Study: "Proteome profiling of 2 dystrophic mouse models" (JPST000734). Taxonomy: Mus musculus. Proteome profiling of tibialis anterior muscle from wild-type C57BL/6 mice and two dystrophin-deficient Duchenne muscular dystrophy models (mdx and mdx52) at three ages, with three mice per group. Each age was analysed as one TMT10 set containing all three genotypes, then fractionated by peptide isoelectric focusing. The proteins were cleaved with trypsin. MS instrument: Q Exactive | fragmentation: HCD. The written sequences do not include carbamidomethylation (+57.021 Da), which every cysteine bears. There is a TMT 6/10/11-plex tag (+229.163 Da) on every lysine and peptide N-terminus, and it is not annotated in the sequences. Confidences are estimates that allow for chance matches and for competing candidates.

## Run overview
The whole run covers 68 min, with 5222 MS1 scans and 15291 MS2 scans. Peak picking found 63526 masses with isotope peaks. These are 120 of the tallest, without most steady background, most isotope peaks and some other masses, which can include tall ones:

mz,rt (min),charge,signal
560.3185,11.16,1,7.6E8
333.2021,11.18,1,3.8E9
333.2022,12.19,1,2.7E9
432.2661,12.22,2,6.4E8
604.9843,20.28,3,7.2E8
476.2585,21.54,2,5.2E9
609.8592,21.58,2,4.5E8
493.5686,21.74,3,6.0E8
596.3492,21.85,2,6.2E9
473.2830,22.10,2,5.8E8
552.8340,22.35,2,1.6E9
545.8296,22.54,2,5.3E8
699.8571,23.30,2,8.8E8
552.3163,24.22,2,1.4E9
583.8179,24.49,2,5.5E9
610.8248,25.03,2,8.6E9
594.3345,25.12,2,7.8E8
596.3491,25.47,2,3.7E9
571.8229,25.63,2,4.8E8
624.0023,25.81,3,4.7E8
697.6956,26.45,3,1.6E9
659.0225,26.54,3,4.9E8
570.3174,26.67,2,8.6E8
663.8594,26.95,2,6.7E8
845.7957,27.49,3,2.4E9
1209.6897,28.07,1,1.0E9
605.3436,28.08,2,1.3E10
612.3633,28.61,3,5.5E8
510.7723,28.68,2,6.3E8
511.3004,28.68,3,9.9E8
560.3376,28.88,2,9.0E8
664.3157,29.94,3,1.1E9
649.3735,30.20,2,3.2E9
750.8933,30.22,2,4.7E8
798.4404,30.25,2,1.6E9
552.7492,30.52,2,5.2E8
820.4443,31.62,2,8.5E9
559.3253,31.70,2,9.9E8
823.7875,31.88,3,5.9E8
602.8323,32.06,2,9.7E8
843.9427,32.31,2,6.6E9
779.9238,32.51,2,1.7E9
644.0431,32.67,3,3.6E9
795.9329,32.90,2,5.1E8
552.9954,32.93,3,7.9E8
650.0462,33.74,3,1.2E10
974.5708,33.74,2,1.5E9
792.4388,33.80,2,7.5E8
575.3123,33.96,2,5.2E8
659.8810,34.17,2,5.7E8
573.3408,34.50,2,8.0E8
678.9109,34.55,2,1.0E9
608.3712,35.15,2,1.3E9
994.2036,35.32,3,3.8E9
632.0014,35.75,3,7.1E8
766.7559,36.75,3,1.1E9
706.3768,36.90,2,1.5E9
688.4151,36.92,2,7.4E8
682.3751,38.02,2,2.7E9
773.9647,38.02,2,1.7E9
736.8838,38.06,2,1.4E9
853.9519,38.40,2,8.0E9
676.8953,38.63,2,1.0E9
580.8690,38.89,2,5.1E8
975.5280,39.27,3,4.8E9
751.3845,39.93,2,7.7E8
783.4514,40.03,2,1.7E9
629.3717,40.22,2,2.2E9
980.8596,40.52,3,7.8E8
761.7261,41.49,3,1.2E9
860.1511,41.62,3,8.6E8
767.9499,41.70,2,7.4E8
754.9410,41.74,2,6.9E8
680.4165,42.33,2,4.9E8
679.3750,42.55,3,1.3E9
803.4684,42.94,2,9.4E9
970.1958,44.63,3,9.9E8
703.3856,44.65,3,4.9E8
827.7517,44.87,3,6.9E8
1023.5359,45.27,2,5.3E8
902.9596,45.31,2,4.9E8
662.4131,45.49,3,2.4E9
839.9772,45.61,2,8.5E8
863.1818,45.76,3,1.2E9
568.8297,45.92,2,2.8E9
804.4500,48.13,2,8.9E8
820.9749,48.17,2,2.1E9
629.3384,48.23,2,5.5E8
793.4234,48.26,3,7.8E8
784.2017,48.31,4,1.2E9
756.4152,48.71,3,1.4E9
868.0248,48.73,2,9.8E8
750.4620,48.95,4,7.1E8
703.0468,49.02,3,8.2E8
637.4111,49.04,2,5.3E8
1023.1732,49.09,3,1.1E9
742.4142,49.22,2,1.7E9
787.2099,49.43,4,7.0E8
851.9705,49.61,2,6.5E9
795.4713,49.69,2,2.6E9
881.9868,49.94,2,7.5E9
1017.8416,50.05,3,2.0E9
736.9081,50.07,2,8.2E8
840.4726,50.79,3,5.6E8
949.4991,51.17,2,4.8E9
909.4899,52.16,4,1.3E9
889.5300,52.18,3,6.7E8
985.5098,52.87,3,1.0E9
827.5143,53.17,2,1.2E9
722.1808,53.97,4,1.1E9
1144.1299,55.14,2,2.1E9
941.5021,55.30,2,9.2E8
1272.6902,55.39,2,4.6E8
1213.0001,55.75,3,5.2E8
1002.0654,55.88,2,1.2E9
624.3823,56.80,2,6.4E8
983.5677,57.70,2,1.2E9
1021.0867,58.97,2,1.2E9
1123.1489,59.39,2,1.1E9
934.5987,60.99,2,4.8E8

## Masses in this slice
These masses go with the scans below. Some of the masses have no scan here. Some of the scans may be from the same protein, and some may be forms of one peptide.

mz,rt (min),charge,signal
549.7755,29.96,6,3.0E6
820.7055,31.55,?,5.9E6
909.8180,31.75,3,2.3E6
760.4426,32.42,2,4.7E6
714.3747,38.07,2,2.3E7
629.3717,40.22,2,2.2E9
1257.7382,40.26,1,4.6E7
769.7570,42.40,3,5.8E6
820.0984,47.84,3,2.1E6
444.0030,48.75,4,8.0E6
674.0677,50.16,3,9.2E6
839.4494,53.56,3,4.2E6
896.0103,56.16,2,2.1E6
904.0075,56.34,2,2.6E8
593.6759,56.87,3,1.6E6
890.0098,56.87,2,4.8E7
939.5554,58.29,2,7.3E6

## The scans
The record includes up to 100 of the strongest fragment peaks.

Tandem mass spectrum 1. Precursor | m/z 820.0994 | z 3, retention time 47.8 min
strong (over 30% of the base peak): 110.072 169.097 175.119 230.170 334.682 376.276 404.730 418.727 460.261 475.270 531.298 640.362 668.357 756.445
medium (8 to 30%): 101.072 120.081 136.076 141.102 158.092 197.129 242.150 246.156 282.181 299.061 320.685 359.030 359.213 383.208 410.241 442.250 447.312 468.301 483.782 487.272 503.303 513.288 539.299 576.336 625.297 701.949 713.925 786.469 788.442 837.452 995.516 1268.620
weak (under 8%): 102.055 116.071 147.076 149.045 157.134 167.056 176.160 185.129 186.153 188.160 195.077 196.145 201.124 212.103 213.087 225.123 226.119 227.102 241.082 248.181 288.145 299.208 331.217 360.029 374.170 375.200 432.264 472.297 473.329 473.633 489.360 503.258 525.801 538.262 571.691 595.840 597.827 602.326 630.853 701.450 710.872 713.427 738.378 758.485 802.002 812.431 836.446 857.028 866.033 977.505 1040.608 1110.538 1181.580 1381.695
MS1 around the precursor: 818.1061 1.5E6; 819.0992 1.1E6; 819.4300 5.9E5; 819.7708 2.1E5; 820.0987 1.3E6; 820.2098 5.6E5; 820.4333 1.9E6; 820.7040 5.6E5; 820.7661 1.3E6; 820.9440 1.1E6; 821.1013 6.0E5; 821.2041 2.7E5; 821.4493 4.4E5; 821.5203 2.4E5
ID: ETAHPALQISAN[Deamidated]GTVISFSER, 0.99
Identified fragments:
mz,ion
101.072,immonium Q
102.055,immonium E
110.072,immonium H
120.081,immonium F
141.102,internal PA-CO
157.134,internal AL-CO
158.092,y1-NH3
169.097,internal PA
175.119,y1
185.129,internal AL
201.124,internal IS
230.170,intact tag
242.150,internal LQ
282.181,internal PAL
331.217,a1
334.682,b4^2
359.213,b1
374.170,y3-NH3
383.208,b5^2
410.241,internal PALQ
418.727,b6^2
432.264,a2
442.250,b2-H2O
460.261,b2
475.270,b7^2
503.303,a3
513.288,b3-H2O
531.298,b3
538.262,y4
539.299,b8^2
595.840,b9^2
625.297,y5
640.362,a4
668.357,b4
738.378,y6
836.446,b6
837.452,y7
977.505,y9-H2O
995.516,y9
1110.538,y10
1181.580,y11
1268.620,y12
1381.695,y13

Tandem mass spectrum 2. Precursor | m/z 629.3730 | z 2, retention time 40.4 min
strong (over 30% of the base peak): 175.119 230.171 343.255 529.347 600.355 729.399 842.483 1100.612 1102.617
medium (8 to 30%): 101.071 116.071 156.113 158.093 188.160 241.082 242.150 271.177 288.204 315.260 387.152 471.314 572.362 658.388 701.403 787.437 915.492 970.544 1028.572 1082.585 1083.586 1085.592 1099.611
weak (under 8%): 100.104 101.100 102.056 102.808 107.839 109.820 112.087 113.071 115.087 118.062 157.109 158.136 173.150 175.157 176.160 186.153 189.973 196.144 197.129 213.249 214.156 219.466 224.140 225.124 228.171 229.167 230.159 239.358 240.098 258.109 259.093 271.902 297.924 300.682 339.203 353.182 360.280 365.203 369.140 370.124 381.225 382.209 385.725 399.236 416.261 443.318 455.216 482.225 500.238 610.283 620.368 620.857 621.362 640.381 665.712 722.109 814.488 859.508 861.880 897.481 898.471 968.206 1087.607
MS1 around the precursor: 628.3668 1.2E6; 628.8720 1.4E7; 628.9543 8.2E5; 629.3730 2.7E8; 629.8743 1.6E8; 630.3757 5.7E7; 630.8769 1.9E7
ID: LQEEIQLR, 0.99
Identified fragments:
mz,ion
101.071,immonium Q
102.056,immonium E
112.087,immonium R-NH3
157.109,y1-H2O
158.093,y1-NH3
175.119,y1
214.156,internal IQ-CO
230.171,intact tag
240.098,internal QE-H2O
241.082,internal EE-H2O
242.150,internal IQ
258.109,internal QE
259.093,internal EE
271.177,y2-NH3
288.204,y2
315.260,a1
343.255,b1
369.140,internal QEE-H2O
387.152,internal QEE
399.236,y3-NH3
416.261,y3
443.318,a2
471.314,b2
500.238,internal QEEI
529.347,y4
572.362,a3
600.355,b3
620.368,prec-H2O^2
620.857,prec-NH3^2
640.381,y5-H2O
658.388,y5
701.403,a4
729.399,b4
787.437,y6
814.488,a5
842.483,b5
897.481,y7-H2O
898.471,y7-NH3
915.492,y7
970.544,b6

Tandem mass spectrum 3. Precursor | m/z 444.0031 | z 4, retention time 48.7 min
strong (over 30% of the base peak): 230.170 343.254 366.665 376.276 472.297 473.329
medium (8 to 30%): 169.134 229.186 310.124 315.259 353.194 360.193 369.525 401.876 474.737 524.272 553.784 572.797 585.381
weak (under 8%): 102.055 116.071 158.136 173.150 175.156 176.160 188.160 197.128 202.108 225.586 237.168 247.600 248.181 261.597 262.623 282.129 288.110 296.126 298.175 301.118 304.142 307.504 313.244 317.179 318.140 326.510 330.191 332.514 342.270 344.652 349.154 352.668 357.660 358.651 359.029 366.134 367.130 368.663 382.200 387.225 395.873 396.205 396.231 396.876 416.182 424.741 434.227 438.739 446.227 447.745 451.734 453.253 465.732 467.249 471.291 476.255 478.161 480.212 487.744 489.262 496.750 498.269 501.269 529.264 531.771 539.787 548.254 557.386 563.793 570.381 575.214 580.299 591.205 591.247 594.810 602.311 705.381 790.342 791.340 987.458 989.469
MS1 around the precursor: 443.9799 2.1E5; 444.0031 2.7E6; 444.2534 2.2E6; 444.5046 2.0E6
ID: unknown

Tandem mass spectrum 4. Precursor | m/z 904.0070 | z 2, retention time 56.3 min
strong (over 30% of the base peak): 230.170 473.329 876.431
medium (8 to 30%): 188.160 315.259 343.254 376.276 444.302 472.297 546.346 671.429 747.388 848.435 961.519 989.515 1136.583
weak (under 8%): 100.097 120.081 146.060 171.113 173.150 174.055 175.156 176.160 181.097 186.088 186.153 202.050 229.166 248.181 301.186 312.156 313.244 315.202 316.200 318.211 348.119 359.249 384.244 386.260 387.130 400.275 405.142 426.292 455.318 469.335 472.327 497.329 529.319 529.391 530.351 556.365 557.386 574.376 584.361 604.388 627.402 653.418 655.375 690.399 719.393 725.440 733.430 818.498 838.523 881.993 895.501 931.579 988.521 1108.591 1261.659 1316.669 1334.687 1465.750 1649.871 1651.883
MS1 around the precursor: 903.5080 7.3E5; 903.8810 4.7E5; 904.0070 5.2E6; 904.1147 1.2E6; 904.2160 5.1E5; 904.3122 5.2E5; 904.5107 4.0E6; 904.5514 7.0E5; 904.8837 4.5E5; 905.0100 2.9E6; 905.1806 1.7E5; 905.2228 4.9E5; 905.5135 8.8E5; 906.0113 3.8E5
ID: LEGW[Dioxidation]ELFPTPK, 0.90
Identified fragments:
mz,ion
120.081,immonium F
230.170,intact tag
315.259,a1
343.254,b1
348.119,internal W[Dioxidation]E
359.249,y1-NH3
376.276,y1
387.130,internal EGW[Dioxidation]-H2O
405.142,internal EGW[Dioxidation]
444.302,a2
455.318,y2-H2O
472.297,b2
473.329,y2
529.319,b3
556.365,y3-H2O
574.376,y3
653.418,y4-H2O
671.429,y4
719.393,a4
747.388,b4
818.498,y5
848.435,a5
876.431,b5
895.501,prec-NH3^2
931.579,y6
961.519,a6
989.515,b6
1108.591,a7
1136.583,b7
1261.659,y8-NH3
1316.669,b9-H2O
1334.687,b9

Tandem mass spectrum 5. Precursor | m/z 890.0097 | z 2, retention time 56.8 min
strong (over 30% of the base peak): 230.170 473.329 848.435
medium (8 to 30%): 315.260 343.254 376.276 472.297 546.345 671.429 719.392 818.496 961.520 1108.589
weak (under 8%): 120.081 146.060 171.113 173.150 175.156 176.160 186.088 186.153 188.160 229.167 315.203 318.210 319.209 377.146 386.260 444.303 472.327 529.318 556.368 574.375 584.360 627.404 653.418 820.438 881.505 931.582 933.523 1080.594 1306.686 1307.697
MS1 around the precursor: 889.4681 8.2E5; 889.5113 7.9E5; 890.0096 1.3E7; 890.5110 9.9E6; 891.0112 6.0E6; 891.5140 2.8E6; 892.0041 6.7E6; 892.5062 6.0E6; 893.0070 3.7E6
Against scan 4, this peptide measures about 27.99 Da lighter. Recurring here: scan 4's b2, b3, y1, y2, y3, y4, y5 and y6. Shifted by that mass: that scan's b4 to 719.392, b5 to 848.435, b6 to 961.520, b7 to 1108.589, b9 to 1306.686.
ID: LEGW[Trp->Kynurenin]ELFPTPK, 0.90
Identified fragments:
mz,ion
120.081,immonium F
230.170,intact tag
315.260,a1
343.254,b1
376.276,y1
377.146,internal EGW[Trp->Kynurenin]
444.303,a2
472.297,b2
473.329,y2
529.318,b3
556.368,y3-H2O
574.375,y3
653.418,y4-H2O
671.429,y4
719.392,b4
818.496,y5
820.438,a5
848.435,b5
931.582,y6
933.523,a6
961.520,b6
1080.594,a7
1108.589,b7
1306.686,b9

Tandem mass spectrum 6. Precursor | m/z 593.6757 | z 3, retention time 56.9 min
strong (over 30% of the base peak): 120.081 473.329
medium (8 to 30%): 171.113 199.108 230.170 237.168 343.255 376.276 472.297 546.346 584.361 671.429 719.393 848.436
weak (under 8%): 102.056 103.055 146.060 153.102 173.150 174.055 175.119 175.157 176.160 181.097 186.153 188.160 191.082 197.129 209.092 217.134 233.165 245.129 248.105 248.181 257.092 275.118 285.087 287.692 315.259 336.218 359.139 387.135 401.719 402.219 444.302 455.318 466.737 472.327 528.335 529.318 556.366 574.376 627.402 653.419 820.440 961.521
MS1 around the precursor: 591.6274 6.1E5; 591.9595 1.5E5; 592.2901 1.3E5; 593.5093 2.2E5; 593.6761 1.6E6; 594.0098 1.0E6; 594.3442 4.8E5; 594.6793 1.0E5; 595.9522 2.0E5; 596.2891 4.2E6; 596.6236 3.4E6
The same neutral mass as scan 5, at another charge and at about the same time. Shared peaks include that scan's b3, b4, b5, b6, y1, y2, y3 and y4.
ID: LEGW[Trp->Kynurenin]ELFPTPK, 0.90
Identified fragments:
mz,ion
102.056,immonium E
120.081,immonium F
171.113,internal PT-CO
181.097,internal PT-H2O
199.108,internal PT
217.134,internal FP-CO
230.170,intact tag
237.168,y2^2
245.129,internal FP
248.105,internal GW[Trp->Kynurenin]
287.692,y3^2
315.259,a1
336.218,y4^2
343.255,b1
376.276,y1
444.302,a2
455.318,y2-H2O
472.297,b2
473.329,y2
529.318,b3
556.366,y3-H2O
574.376,y3
653.419,y4-H2O
671.429,y4
719.393,b4
820.440,a5
848.436,b5
961.521,b6

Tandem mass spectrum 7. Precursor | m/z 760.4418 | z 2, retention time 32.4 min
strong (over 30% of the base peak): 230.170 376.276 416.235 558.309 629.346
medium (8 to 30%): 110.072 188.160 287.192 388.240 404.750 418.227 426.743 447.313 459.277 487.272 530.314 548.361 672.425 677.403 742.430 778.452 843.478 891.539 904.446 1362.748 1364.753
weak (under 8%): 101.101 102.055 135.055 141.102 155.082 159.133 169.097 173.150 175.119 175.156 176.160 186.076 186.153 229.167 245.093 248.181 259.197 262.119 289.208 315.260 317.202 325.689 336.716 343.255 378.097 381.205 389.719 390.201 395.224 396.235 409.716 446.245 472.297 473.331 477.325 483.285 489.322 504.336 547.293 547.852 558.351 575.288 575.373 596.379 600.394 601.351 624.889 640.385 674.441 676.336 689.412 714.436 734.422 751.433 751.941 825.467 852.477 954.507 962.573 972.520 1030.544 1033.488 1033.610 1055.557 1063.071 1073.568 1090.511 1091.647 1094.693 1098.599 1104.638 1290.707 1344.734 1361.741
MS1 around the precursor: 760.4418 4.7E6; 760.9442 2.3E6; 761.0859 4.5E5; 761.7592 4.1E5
ID: GEAAALTETAK, 0.99
Identified fragments:
mz,ion
102.055,immonium E
230.170,intact tag
259.197,a1
287.192,b1
376.276,y1
388.240,a2
416.235,b2
447.313,y2
459.277,a3
487.272,b3
530.314,a4
548.361,y3
558.309,b4
601.351,a5
629.346,b5
677.403,y4
714.436,a6
742.430,b6
751.433,prec-H2O^2
751.941,prec-H2O^2 isotope
778.452,y5
825.467,b7-H2O
843.478,b7
891.539,y6
954.507,b8-H2O
962.573,y7
972.520,b8
1033.610,y8
1055.557,b9-H2O
1073.568,b9
1104.638,y9

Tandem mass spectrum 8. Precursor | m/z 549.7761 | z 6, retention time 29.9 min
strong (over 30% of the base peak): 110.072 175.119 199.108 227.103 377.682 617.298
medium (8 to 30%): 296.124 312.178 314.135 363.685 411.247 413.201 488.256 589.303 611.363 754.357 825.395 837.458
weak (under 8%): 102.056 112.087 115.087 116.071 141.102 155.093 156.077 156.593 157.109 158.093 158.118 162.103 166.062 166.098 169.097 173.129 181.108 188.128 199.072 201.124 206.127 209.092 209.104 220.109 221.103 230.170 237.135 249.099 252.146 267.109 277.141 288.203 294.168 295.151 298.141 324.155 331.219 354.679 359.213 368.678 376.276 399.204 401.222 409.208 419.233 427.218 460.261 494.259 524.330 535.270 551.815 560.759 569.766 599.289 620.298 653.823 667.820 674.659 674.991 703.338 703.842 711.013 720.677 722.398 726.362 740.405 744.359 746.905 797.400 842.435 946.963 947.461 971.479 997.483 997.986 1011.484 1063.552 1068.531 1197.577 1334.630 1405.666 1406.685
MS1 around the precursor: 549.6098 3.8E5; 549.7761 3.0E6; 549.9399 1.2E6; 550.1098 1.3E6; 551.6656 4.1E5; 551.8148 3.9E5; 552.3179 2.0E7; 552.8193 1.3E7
ID: EEEHAPESIVQREEEHAPEPESIVHR via the M+1 peak, 0.85
Identified fragments:
mz,ion
102.056,immonium E
110.072,immonium H
112.087,immonium R-NH3
141.102,internal AP-CO
156.593,y2^2
157.109,y1-H2O
158.093,y1-NH3
169.097,internal AP
173.129,internal SI-CO
175.119,y1
181.108,internal HA-CO
199.108,internal PE-CO
201.124,internal SI
206.127,y3^2
209.092,internal PE-H2O
209.104,internal HA
227.103,internal PE
230.170,intact tag
237.135,internal VH
249.099,internal EH-H2O
267.109,internal EH
294.168,y2-H2O
295.151,y2-NH3
296.124,internal PES-H2O
298.141,internal APE
312.178,y2
314.135,internal PES
324.155,internal PEP
331.219,a1
359.213,b1
368.678,b4-H2O^2
377.682,b4^2
411.247,y3
413.201,b5^2
419.233,y7^2
427.218,internal PESI
460.261,a2
488.256,b2
524.330,y4
560.759,b8-H2O^2
569.766,b8^2
589.303,a3
599.289,b3-H2O
611.363,y5
617.298,b3
674.659,b15^3
674.991,b15^3 isotope
722.398,y6-H2O
726.362,a4
740.405,y6
754.357,b4
797.400,a5
825.395,b5
837.458,y7
946.963,b14^2
947.461,b14^2 isotope
1011.484,b15^2
1063.552,y9

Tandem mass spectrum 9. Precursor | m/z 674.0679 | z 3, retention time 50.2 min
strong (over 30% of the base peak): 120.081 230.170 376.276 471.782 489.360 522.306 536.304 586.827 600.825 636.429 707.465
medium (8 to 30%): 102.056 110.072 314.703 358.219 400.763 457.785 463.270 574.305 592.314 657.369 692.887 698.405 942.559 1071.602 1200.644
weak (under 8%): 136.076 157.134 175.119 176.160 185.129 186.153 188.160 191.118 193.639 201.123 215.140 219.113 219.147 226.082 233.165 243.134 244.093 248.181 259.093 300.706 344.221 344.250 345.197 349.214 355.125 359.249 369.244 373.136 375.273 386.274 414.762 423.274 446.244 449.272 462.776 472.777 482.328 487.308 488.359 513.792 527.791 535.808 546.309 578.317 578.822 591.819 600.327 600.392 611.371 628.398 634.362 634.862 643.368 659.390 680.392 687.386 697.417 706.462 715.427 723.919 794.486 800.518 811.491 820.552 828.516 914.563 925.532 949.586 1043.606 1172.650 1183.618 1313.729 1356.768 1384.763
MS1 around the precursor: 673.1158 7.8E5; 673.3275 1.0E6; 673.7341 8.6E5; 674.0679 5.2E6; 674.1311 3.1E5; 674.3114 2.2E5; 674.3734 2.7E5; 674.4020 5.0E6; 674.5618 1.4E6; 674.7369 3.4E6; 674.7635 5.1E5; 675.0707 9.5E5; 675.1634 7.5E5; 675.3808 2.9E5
ID: RIESLNEEIAFLK, 0.99
Identified fragments:
mz,ion
102.056,immonium E
120.081,immonium F
157.134,internal IA-CO
185.129,internal IA
191.118,internal AF-CO
193.639,b1^2
201.123,internal SL
215.140,internal IE-CO
219.113,internal AF
226.082,internal NE-H2O
230.170,intact tag
243.134,internal IE
244.093,internal NE
259.093,internal EE
314.703,b3^2
349.214,b4-H2O^2
355.125,internal NEE-H2O
358.219,b4^2
359.249,y1-NH3
373.136,internal NEE
376.276,y1
386.274,b1
414.762,b5^2
462.776,b6-H2O^2
463.270,b6-NH3^2
471.782,b6^2
482.328,b2-NH3
489.360,y2
527.791,b7-NH3^2
536.304,b7^2
591.819,b8-H2O^2
592.314,b8-NH3^2
600.825,b8^2
611.371,b3-NH3
628.398,b3
636.429,y3
657.369,b9^2
692.887,b10^2
697.417,b4-H2O
698.405,b4-NH3
707.465,y4
715.427,b4
800.518,a5
811.491,b5-NH3
820.552,y5
828.516,b5
914.563,a6
925.532,b6-NH3
942.559,b6
949.586,y6
1043.606,a7
1071.602,b7
1172.650,a8
1183.618,b8-NH3
1200.644,b8
1313.729,b9
1356.768,a10
1384.763,b10

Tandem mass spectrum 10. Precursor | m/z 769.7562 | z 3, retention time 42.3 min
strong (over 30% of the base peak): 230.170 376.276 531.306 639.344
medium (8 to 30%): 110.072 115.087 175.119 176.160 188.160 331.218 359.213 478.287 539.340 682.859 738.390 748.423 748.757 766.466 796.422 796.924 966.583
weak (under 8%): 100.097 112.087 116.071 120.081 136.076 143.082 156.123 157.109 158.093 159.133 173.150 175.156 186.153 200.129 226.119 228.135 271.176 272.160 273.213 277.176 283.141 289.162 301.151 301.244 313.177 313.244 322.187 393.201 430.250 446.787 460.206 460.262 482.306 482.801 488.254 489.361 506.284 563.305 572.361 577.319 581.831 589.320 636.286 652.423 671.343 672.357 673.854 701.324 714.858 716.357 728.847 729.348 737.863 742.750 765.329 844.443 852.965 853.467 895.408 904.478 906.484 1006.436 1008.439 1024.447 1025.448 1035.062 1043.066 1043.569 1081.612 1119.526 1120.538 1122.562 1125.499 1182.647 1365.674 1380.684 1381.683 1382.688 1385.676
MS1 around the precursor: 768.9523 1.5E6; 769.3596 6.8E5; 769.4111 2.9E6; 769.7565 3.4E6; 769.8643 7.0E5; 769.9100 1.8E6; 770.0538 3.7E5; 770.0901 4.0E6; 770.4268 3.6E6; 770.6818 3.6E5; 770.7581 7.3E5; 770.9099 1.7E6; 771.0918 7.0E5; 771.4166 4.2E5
ID: EFM[Oxidation]KDTDSINLYK, 0.99
Identified fragments:
mz,ion
120.081,immonium F
136.076,immonium Y
230.170,intact tag
331.218,a1
359.213,b1
376.276,y1
478.287,a2
506.284,b2
539.340,y2
563.305,b5^2
589.320,b3-CH4SO
652.423,y3
671.343,b7^2
714.858,b8^2
748.423,prec-CH4SO^3
748.757,prec-CH4SO^3 isotope
766.466,y4
966.583,y6
1081.612,y7
1182.647,y8

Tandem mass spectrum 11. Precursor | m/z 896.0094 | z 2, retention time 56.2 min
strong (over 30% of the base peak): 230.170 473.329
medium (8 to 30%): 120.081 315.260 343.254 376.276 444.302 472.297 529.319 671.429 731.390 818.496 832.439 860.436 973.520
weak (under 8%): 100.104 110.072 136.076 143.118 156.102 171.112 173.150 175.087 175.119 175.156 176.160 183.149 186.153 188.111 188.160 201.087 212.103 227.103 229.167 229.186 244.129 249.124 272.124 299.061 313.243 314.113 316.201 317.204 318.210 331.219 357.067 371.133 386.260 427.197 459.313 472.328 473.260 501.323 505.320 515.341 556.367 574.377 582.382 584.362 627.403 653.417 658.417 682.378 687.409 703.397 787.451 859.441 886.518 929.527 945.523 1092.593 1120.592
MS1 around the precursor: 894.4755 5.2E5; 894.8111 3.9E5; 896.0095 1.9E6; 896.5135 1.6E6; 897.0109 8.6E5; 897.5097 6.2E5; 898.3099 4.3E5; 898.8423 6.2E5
Against scan 6, the neutral mass is about 12.00 Da heavier. The peaks in common include scan 6's b1, b2, b3, y1, y2, y3 and y4. Shifted by that mass: scan 6's b4 to 731.390, b5 to 860.436, b6 to 973.520.
ID: LEGW[Oxidation]ELFPTPK, 0.90
Identified fragments:
mz,ion
120.081,immonium F
230.170,intact tag
315.260,a1
343.254,b1
376.276,y1
444.302,a2
472.297,b2
473.329,y2
501.323,a3
529.319,b3
556.367,y3-H2O
574.377,y3
653.417,y4-H2O
671.429,y4
703.397,a4
731.390,b4
818.496,y5
832.439,a5
860.436,b5
945.523,a6
973.520,b6
1092.593,a7
1120.592,b7

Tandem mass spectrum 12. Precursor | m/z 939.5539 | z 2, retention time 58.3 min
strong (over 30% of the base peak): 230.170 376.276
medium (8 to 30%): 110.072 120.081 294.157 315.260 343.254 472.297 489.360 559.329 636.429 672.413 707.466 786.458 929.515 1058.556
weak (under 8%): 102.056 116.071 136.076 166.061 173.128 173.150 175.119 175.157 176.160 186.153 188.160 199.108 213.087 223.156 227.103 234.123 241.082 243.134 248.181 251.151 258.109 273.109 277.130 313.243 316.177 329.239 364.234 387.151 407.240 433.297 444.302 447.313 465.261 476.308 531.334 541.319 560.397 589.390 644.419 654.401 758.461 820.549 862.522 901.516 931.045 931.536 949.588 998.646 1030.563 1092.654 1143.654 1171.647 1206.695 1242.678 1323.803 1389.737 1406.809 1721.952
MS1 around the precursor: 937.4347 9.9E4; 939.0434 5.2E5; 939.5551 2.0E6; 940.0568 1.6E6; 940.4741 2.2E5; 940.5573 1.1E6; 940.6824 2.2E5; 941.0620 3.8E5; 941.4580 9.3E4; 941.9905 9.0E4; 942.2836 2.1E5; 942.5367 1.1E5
Compared with scan 9, the neutral mass is about 142.09 Da lighter. Recurring here: scan 9's y1, y2, y3, y4, y5 and y6. Moved by the same mass: scan 9's b7 to 929.515 (b6 here), b8 to 1058.556 (b7 here), b9 to 1171.647 (b8 here), b10 to 1242.678 (b9 here).
ID: IESLNE[Methyl]EIAFLK, 0.90
Identified fragments:
mz,ion
102.056,immonium E
120.081,immonium F
230.170,intact tag
243.134,internal EI
258.109,internal NE[Methyl]
273.109,internal E[Methyl]E
315.260,a1
343.254,b1
376.276,y1
387.151,internal NE[Methyl]E
444.302,a2
472.297,b2
489.360,y2
531.334,a3
541.319,b3-H2O
559.329,b3
636.429,y3
644.419,a4
654.401,b4-H2O
672.413,b4
707.466,y4
758.461,a5
786.458,b5
820.549,y5
901.516,a6
929.515,b6
931.045,prec-NH3^2
949.588,y6
1030.563,a7
1058.556,b7
1092.654,y7
1143.654,a8
1171.647,b8
1206.695,y8
1242.678,b9
1389.737,b10
1406.809,y10

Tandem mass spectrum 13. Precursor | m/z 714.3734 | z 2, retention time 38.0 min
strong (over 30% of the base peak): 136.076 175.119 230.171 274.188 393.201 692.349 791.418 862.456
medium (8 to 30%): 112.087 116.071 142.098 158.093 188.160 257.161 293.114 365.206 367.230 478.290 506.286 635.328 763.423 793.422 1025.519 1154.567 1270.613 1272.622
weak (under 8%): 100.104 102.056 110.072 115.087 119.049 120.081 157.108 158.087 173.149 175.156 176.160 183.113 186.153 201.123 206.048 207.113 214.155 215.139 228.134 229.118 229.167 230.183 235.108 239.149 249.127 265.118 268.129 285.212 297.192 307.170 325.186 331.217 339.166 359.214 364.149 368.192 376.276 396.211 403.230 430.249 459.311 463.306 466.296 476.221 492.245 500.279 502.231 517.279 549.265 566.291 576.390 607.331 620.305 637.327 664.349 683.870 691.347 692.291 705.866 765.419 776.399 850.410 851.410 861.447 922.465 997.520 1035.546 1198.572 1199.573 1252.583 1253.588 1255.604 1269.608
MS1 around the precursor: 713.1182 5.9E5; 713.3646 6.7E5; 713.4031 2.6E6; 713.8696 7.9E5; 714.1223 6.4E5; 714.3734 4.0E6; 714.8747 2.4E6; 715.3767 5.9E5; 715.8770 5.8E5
ID: M[Dioxidation]IEGVAYEVR, 0.90
Identified fragments:
mz,ion
102.056,immonium E
112.087,immonium R-NH3
136.076,immonium Y
157.108,y1-H2O
158.093,y1-NH3
175.119,y1
201.123,internal EV-CO
207.113,internal AY-CO
228.134,internal GVA
229.118,internal EV
230.171,intact tag
235.108,internal AY
257.161,y2-NH3
265.118,internal YE-CO
274.188,y2
293.114,internal YE
364.149,internal AYE
365.206,a1
393.201,b1
403.230,y3
478.290,a2
506.286,b2
549.265,y4-NH3
566.291,y4
607.331,a3
620.305,y5-NH3
635.328,b3
637.327,y5
692.349,b4
705.866,prec-NH3^2
763.423,a5
776.399,y7-NH3
791.418,b5
793.422,y7
862.456,b6
922.465,y8
997.520,a7
1025.519,b7
1035.546,y9
1154.567,b8

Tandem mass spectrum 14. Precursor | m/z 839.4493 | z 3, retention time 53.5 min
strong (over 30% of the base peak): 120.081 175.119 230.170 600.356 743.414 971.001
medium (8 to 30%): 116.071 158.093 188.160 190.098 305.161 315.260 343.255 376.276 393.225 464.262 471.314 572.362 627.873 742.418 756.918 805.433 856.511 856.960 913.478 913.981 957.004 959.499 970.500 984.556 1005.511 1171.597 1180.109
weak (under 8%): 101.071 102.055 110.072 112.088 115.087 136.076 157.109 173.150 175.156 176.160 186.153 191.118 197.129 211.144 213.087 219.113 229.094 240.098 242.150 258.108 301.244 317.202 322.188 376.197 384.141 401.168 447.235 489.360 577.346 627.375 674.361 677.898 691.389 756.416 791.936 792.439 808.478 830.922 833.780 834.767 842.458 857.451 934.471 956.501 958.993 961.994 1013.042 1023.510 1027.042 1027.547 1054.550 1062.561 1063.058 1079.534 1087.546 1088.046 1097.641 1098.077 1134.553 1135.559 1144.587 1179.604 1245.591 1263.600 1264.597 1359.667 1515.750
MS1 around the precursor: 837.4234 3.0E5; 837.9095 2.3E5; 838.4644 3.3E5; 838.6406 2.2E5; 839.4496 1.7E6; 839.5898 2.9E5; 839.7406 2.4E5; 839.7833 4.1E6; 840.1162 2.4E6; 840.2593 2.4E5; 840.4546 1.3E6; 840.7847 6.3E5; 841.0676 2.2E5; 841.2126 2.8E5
Relative to scan 2, this peptide measures about 1258.59 Da heavier. Recurring here: that scan's b1, b2, b3 and y1.
ID: LQEE[Methyl]IQLREEAENNLAAFR, 0.90
Identified fragments:
mz,ion
101.071,immonium Q
102.055,immonium E
112.088,immonium R-NH3
120.081,immonium F
157.109,y1-H2O
158.093,y1-NH3
175.119,y1
191.118,internal AF-CO
219.113,internal AF
229.094,internal NN
230.170,intact tag
240.098,internal QE-H2O
242.150,internal IQ
258.108,internal QE
305.161,y2-NH3
315.260,a1
322.188,y2
343.255,b1
376.197,y3-NH3
393.225,y3
401.168,internal QEE[Methyl]
447.235,y4-NH3
464.262,y4
471.314,b2
572.362,a3
577.346,y5
600.356,b3
627.375,b8^2
627.873,b8^2 isotope
674.361,y6-NH3
691.389,y6
743.414,b4
756.416,b10^2
756.918,b10^2 isotope
791.936,b11^2
792.439,b11^2 isotope
805.433,y7
830.922,y14^2
833.780,prec-NH3^3
913.478,b13^2
913.981,b13^2 isotope
934.471,y8
958.993,y16^2
959.499,y16^2 isotope
961.994,b14-NH3^2
970.500,b14^2
971.001,b14^2 isotope
984.556,b6
1005.511,y9
1023.510,y17^2
1027.042,b15^2
1027.547,b15^2 isotope
1062.561,b16^2
1063.058,b16^2 isotope
1087.546,y18^2
1088.046,y18^2 isotope
1097.641,b7
1098.077,b17^2
1134.553,y10
1135.559,y10 isotope
1245.591,y11-H2O
1263.600,y11
1264.597,y11 isotope
1515.750,y13-NH3

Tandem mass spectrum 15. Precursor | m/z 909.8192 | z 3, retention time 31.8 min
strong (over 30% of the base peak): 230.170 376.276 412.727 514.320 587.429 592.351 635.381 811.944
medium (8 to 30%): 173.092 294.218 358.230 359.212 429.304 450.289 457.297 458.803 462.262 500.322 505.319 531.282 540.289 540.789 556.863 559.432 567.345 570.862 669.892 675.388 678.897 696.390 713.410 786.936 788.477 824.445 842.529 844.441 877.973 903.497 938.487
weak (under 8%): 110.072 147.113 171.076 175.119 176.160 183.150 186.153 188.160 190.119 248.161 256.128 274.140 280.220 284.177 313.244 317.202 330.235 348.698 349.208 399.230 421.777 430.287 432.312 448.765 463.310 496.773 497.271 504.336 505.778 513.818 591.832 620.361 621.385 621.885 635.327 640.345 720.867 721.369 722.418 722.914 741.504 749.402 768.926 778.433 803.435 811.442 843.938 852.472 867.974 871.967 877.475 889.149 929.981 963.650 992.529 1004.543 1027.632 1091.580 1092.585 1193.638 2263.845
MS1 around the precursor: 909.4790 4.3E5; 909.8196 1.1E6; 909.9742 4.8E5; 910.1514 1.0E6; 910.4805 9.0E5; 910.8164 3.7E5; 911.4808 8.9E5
ID: KPGTGQLESSESTDLM[Oxidation]SEK, 0.99
Identified fragments:
mz,ion
230.170,intact tag
256.128,internal PGT
294.218,b1^2
376.276,y1
421.777,b4^2
450.289,b5^2
505.319,y2
514.320,b6^2
559.432,a1
570.862,b7^2
587.429,b1
592.351,y3
635.381,b8^2
669.892,b9-H2O^2
675.388,y4-CH4SO
678.897,b9^2
713.410,b10-H2O^2
722.418,b10^2
741.504,b3
786.936,b11^2
788.477,y5-CH4SO
852.472,y5
871.967,b13-H2O^2
903.497,y6-CH4SO
929.981,b14-NH3^2
938.487,b14^2
1004.543,y7-CH4SO
1027.632,b6
1091.580,y8-CH4SO

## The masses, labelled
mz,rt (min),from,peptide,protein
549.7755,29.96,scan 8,EEEHAPESIVQREEEHAPEPESIVHR via the M+1 peak,-
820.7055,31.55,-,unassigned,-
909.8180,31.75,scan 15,KPGTGQLESSESTDLM[Oxidation]SEK,Cmya5
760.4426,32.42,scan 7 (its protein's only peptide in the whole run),GEAAALTETAK,Abcc4 (rests on one peptide)
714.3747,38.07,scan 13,M[Dioxidation]IEGVAYEVR,Mybpc1
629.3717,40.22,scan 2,LQEEIQLR,Des
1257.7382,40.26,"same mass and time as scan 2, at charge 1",LQEEIQLR,Des
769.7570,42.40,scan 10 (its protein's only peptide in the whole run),EFM[Oxidation]KDTDSINLYK,Xpo1 (rests on one peptide)
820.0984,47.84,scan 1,ETAHPALQISAN[Deamidated]GTVISFSER,Cmya5
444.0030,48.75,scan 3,unassigned,-
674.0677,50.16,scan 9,RIESLNEEIAFLK,Des
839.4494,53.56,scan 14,LQEE[Methyl]IQLREEAENNLAAFR,Des
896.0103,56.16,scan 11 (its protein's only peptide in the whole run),LEGW[Oxidation]ELFPTPK,Ndufa11 (rests on one peptide)
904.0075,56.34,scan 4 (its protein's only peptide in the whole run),LEGW[Dioxidation]ELFPTPK,Ndufa11 (rests on one peptide)
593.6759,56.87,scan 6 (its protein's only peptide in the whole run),LEGW[Trp->Kynurenin]ELFPTPK,Ndufa11 (rests on one peptide)
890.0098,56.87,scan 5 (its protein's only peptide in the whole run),LEGW[Trp->Kynurenin]ELFPTPK,Ndufa11 (rests on one peptide)
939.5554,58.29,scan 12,IESLNE[Methyl]EIAFLK,Des

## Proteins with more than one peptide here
- Scans 1 and 15: 2 peptides of Cardiomyopathy-associated protein 5 (Cmya5, Q70KF4). These scans cover residues 1849-1867 and 3575-3595 of its 3739 residues.
- Scans 2, 9, 12 and 14: 4 peptides of Desmin (Des, P31001). These scans cover residues 193-211 and 227-239 of its 469 residues.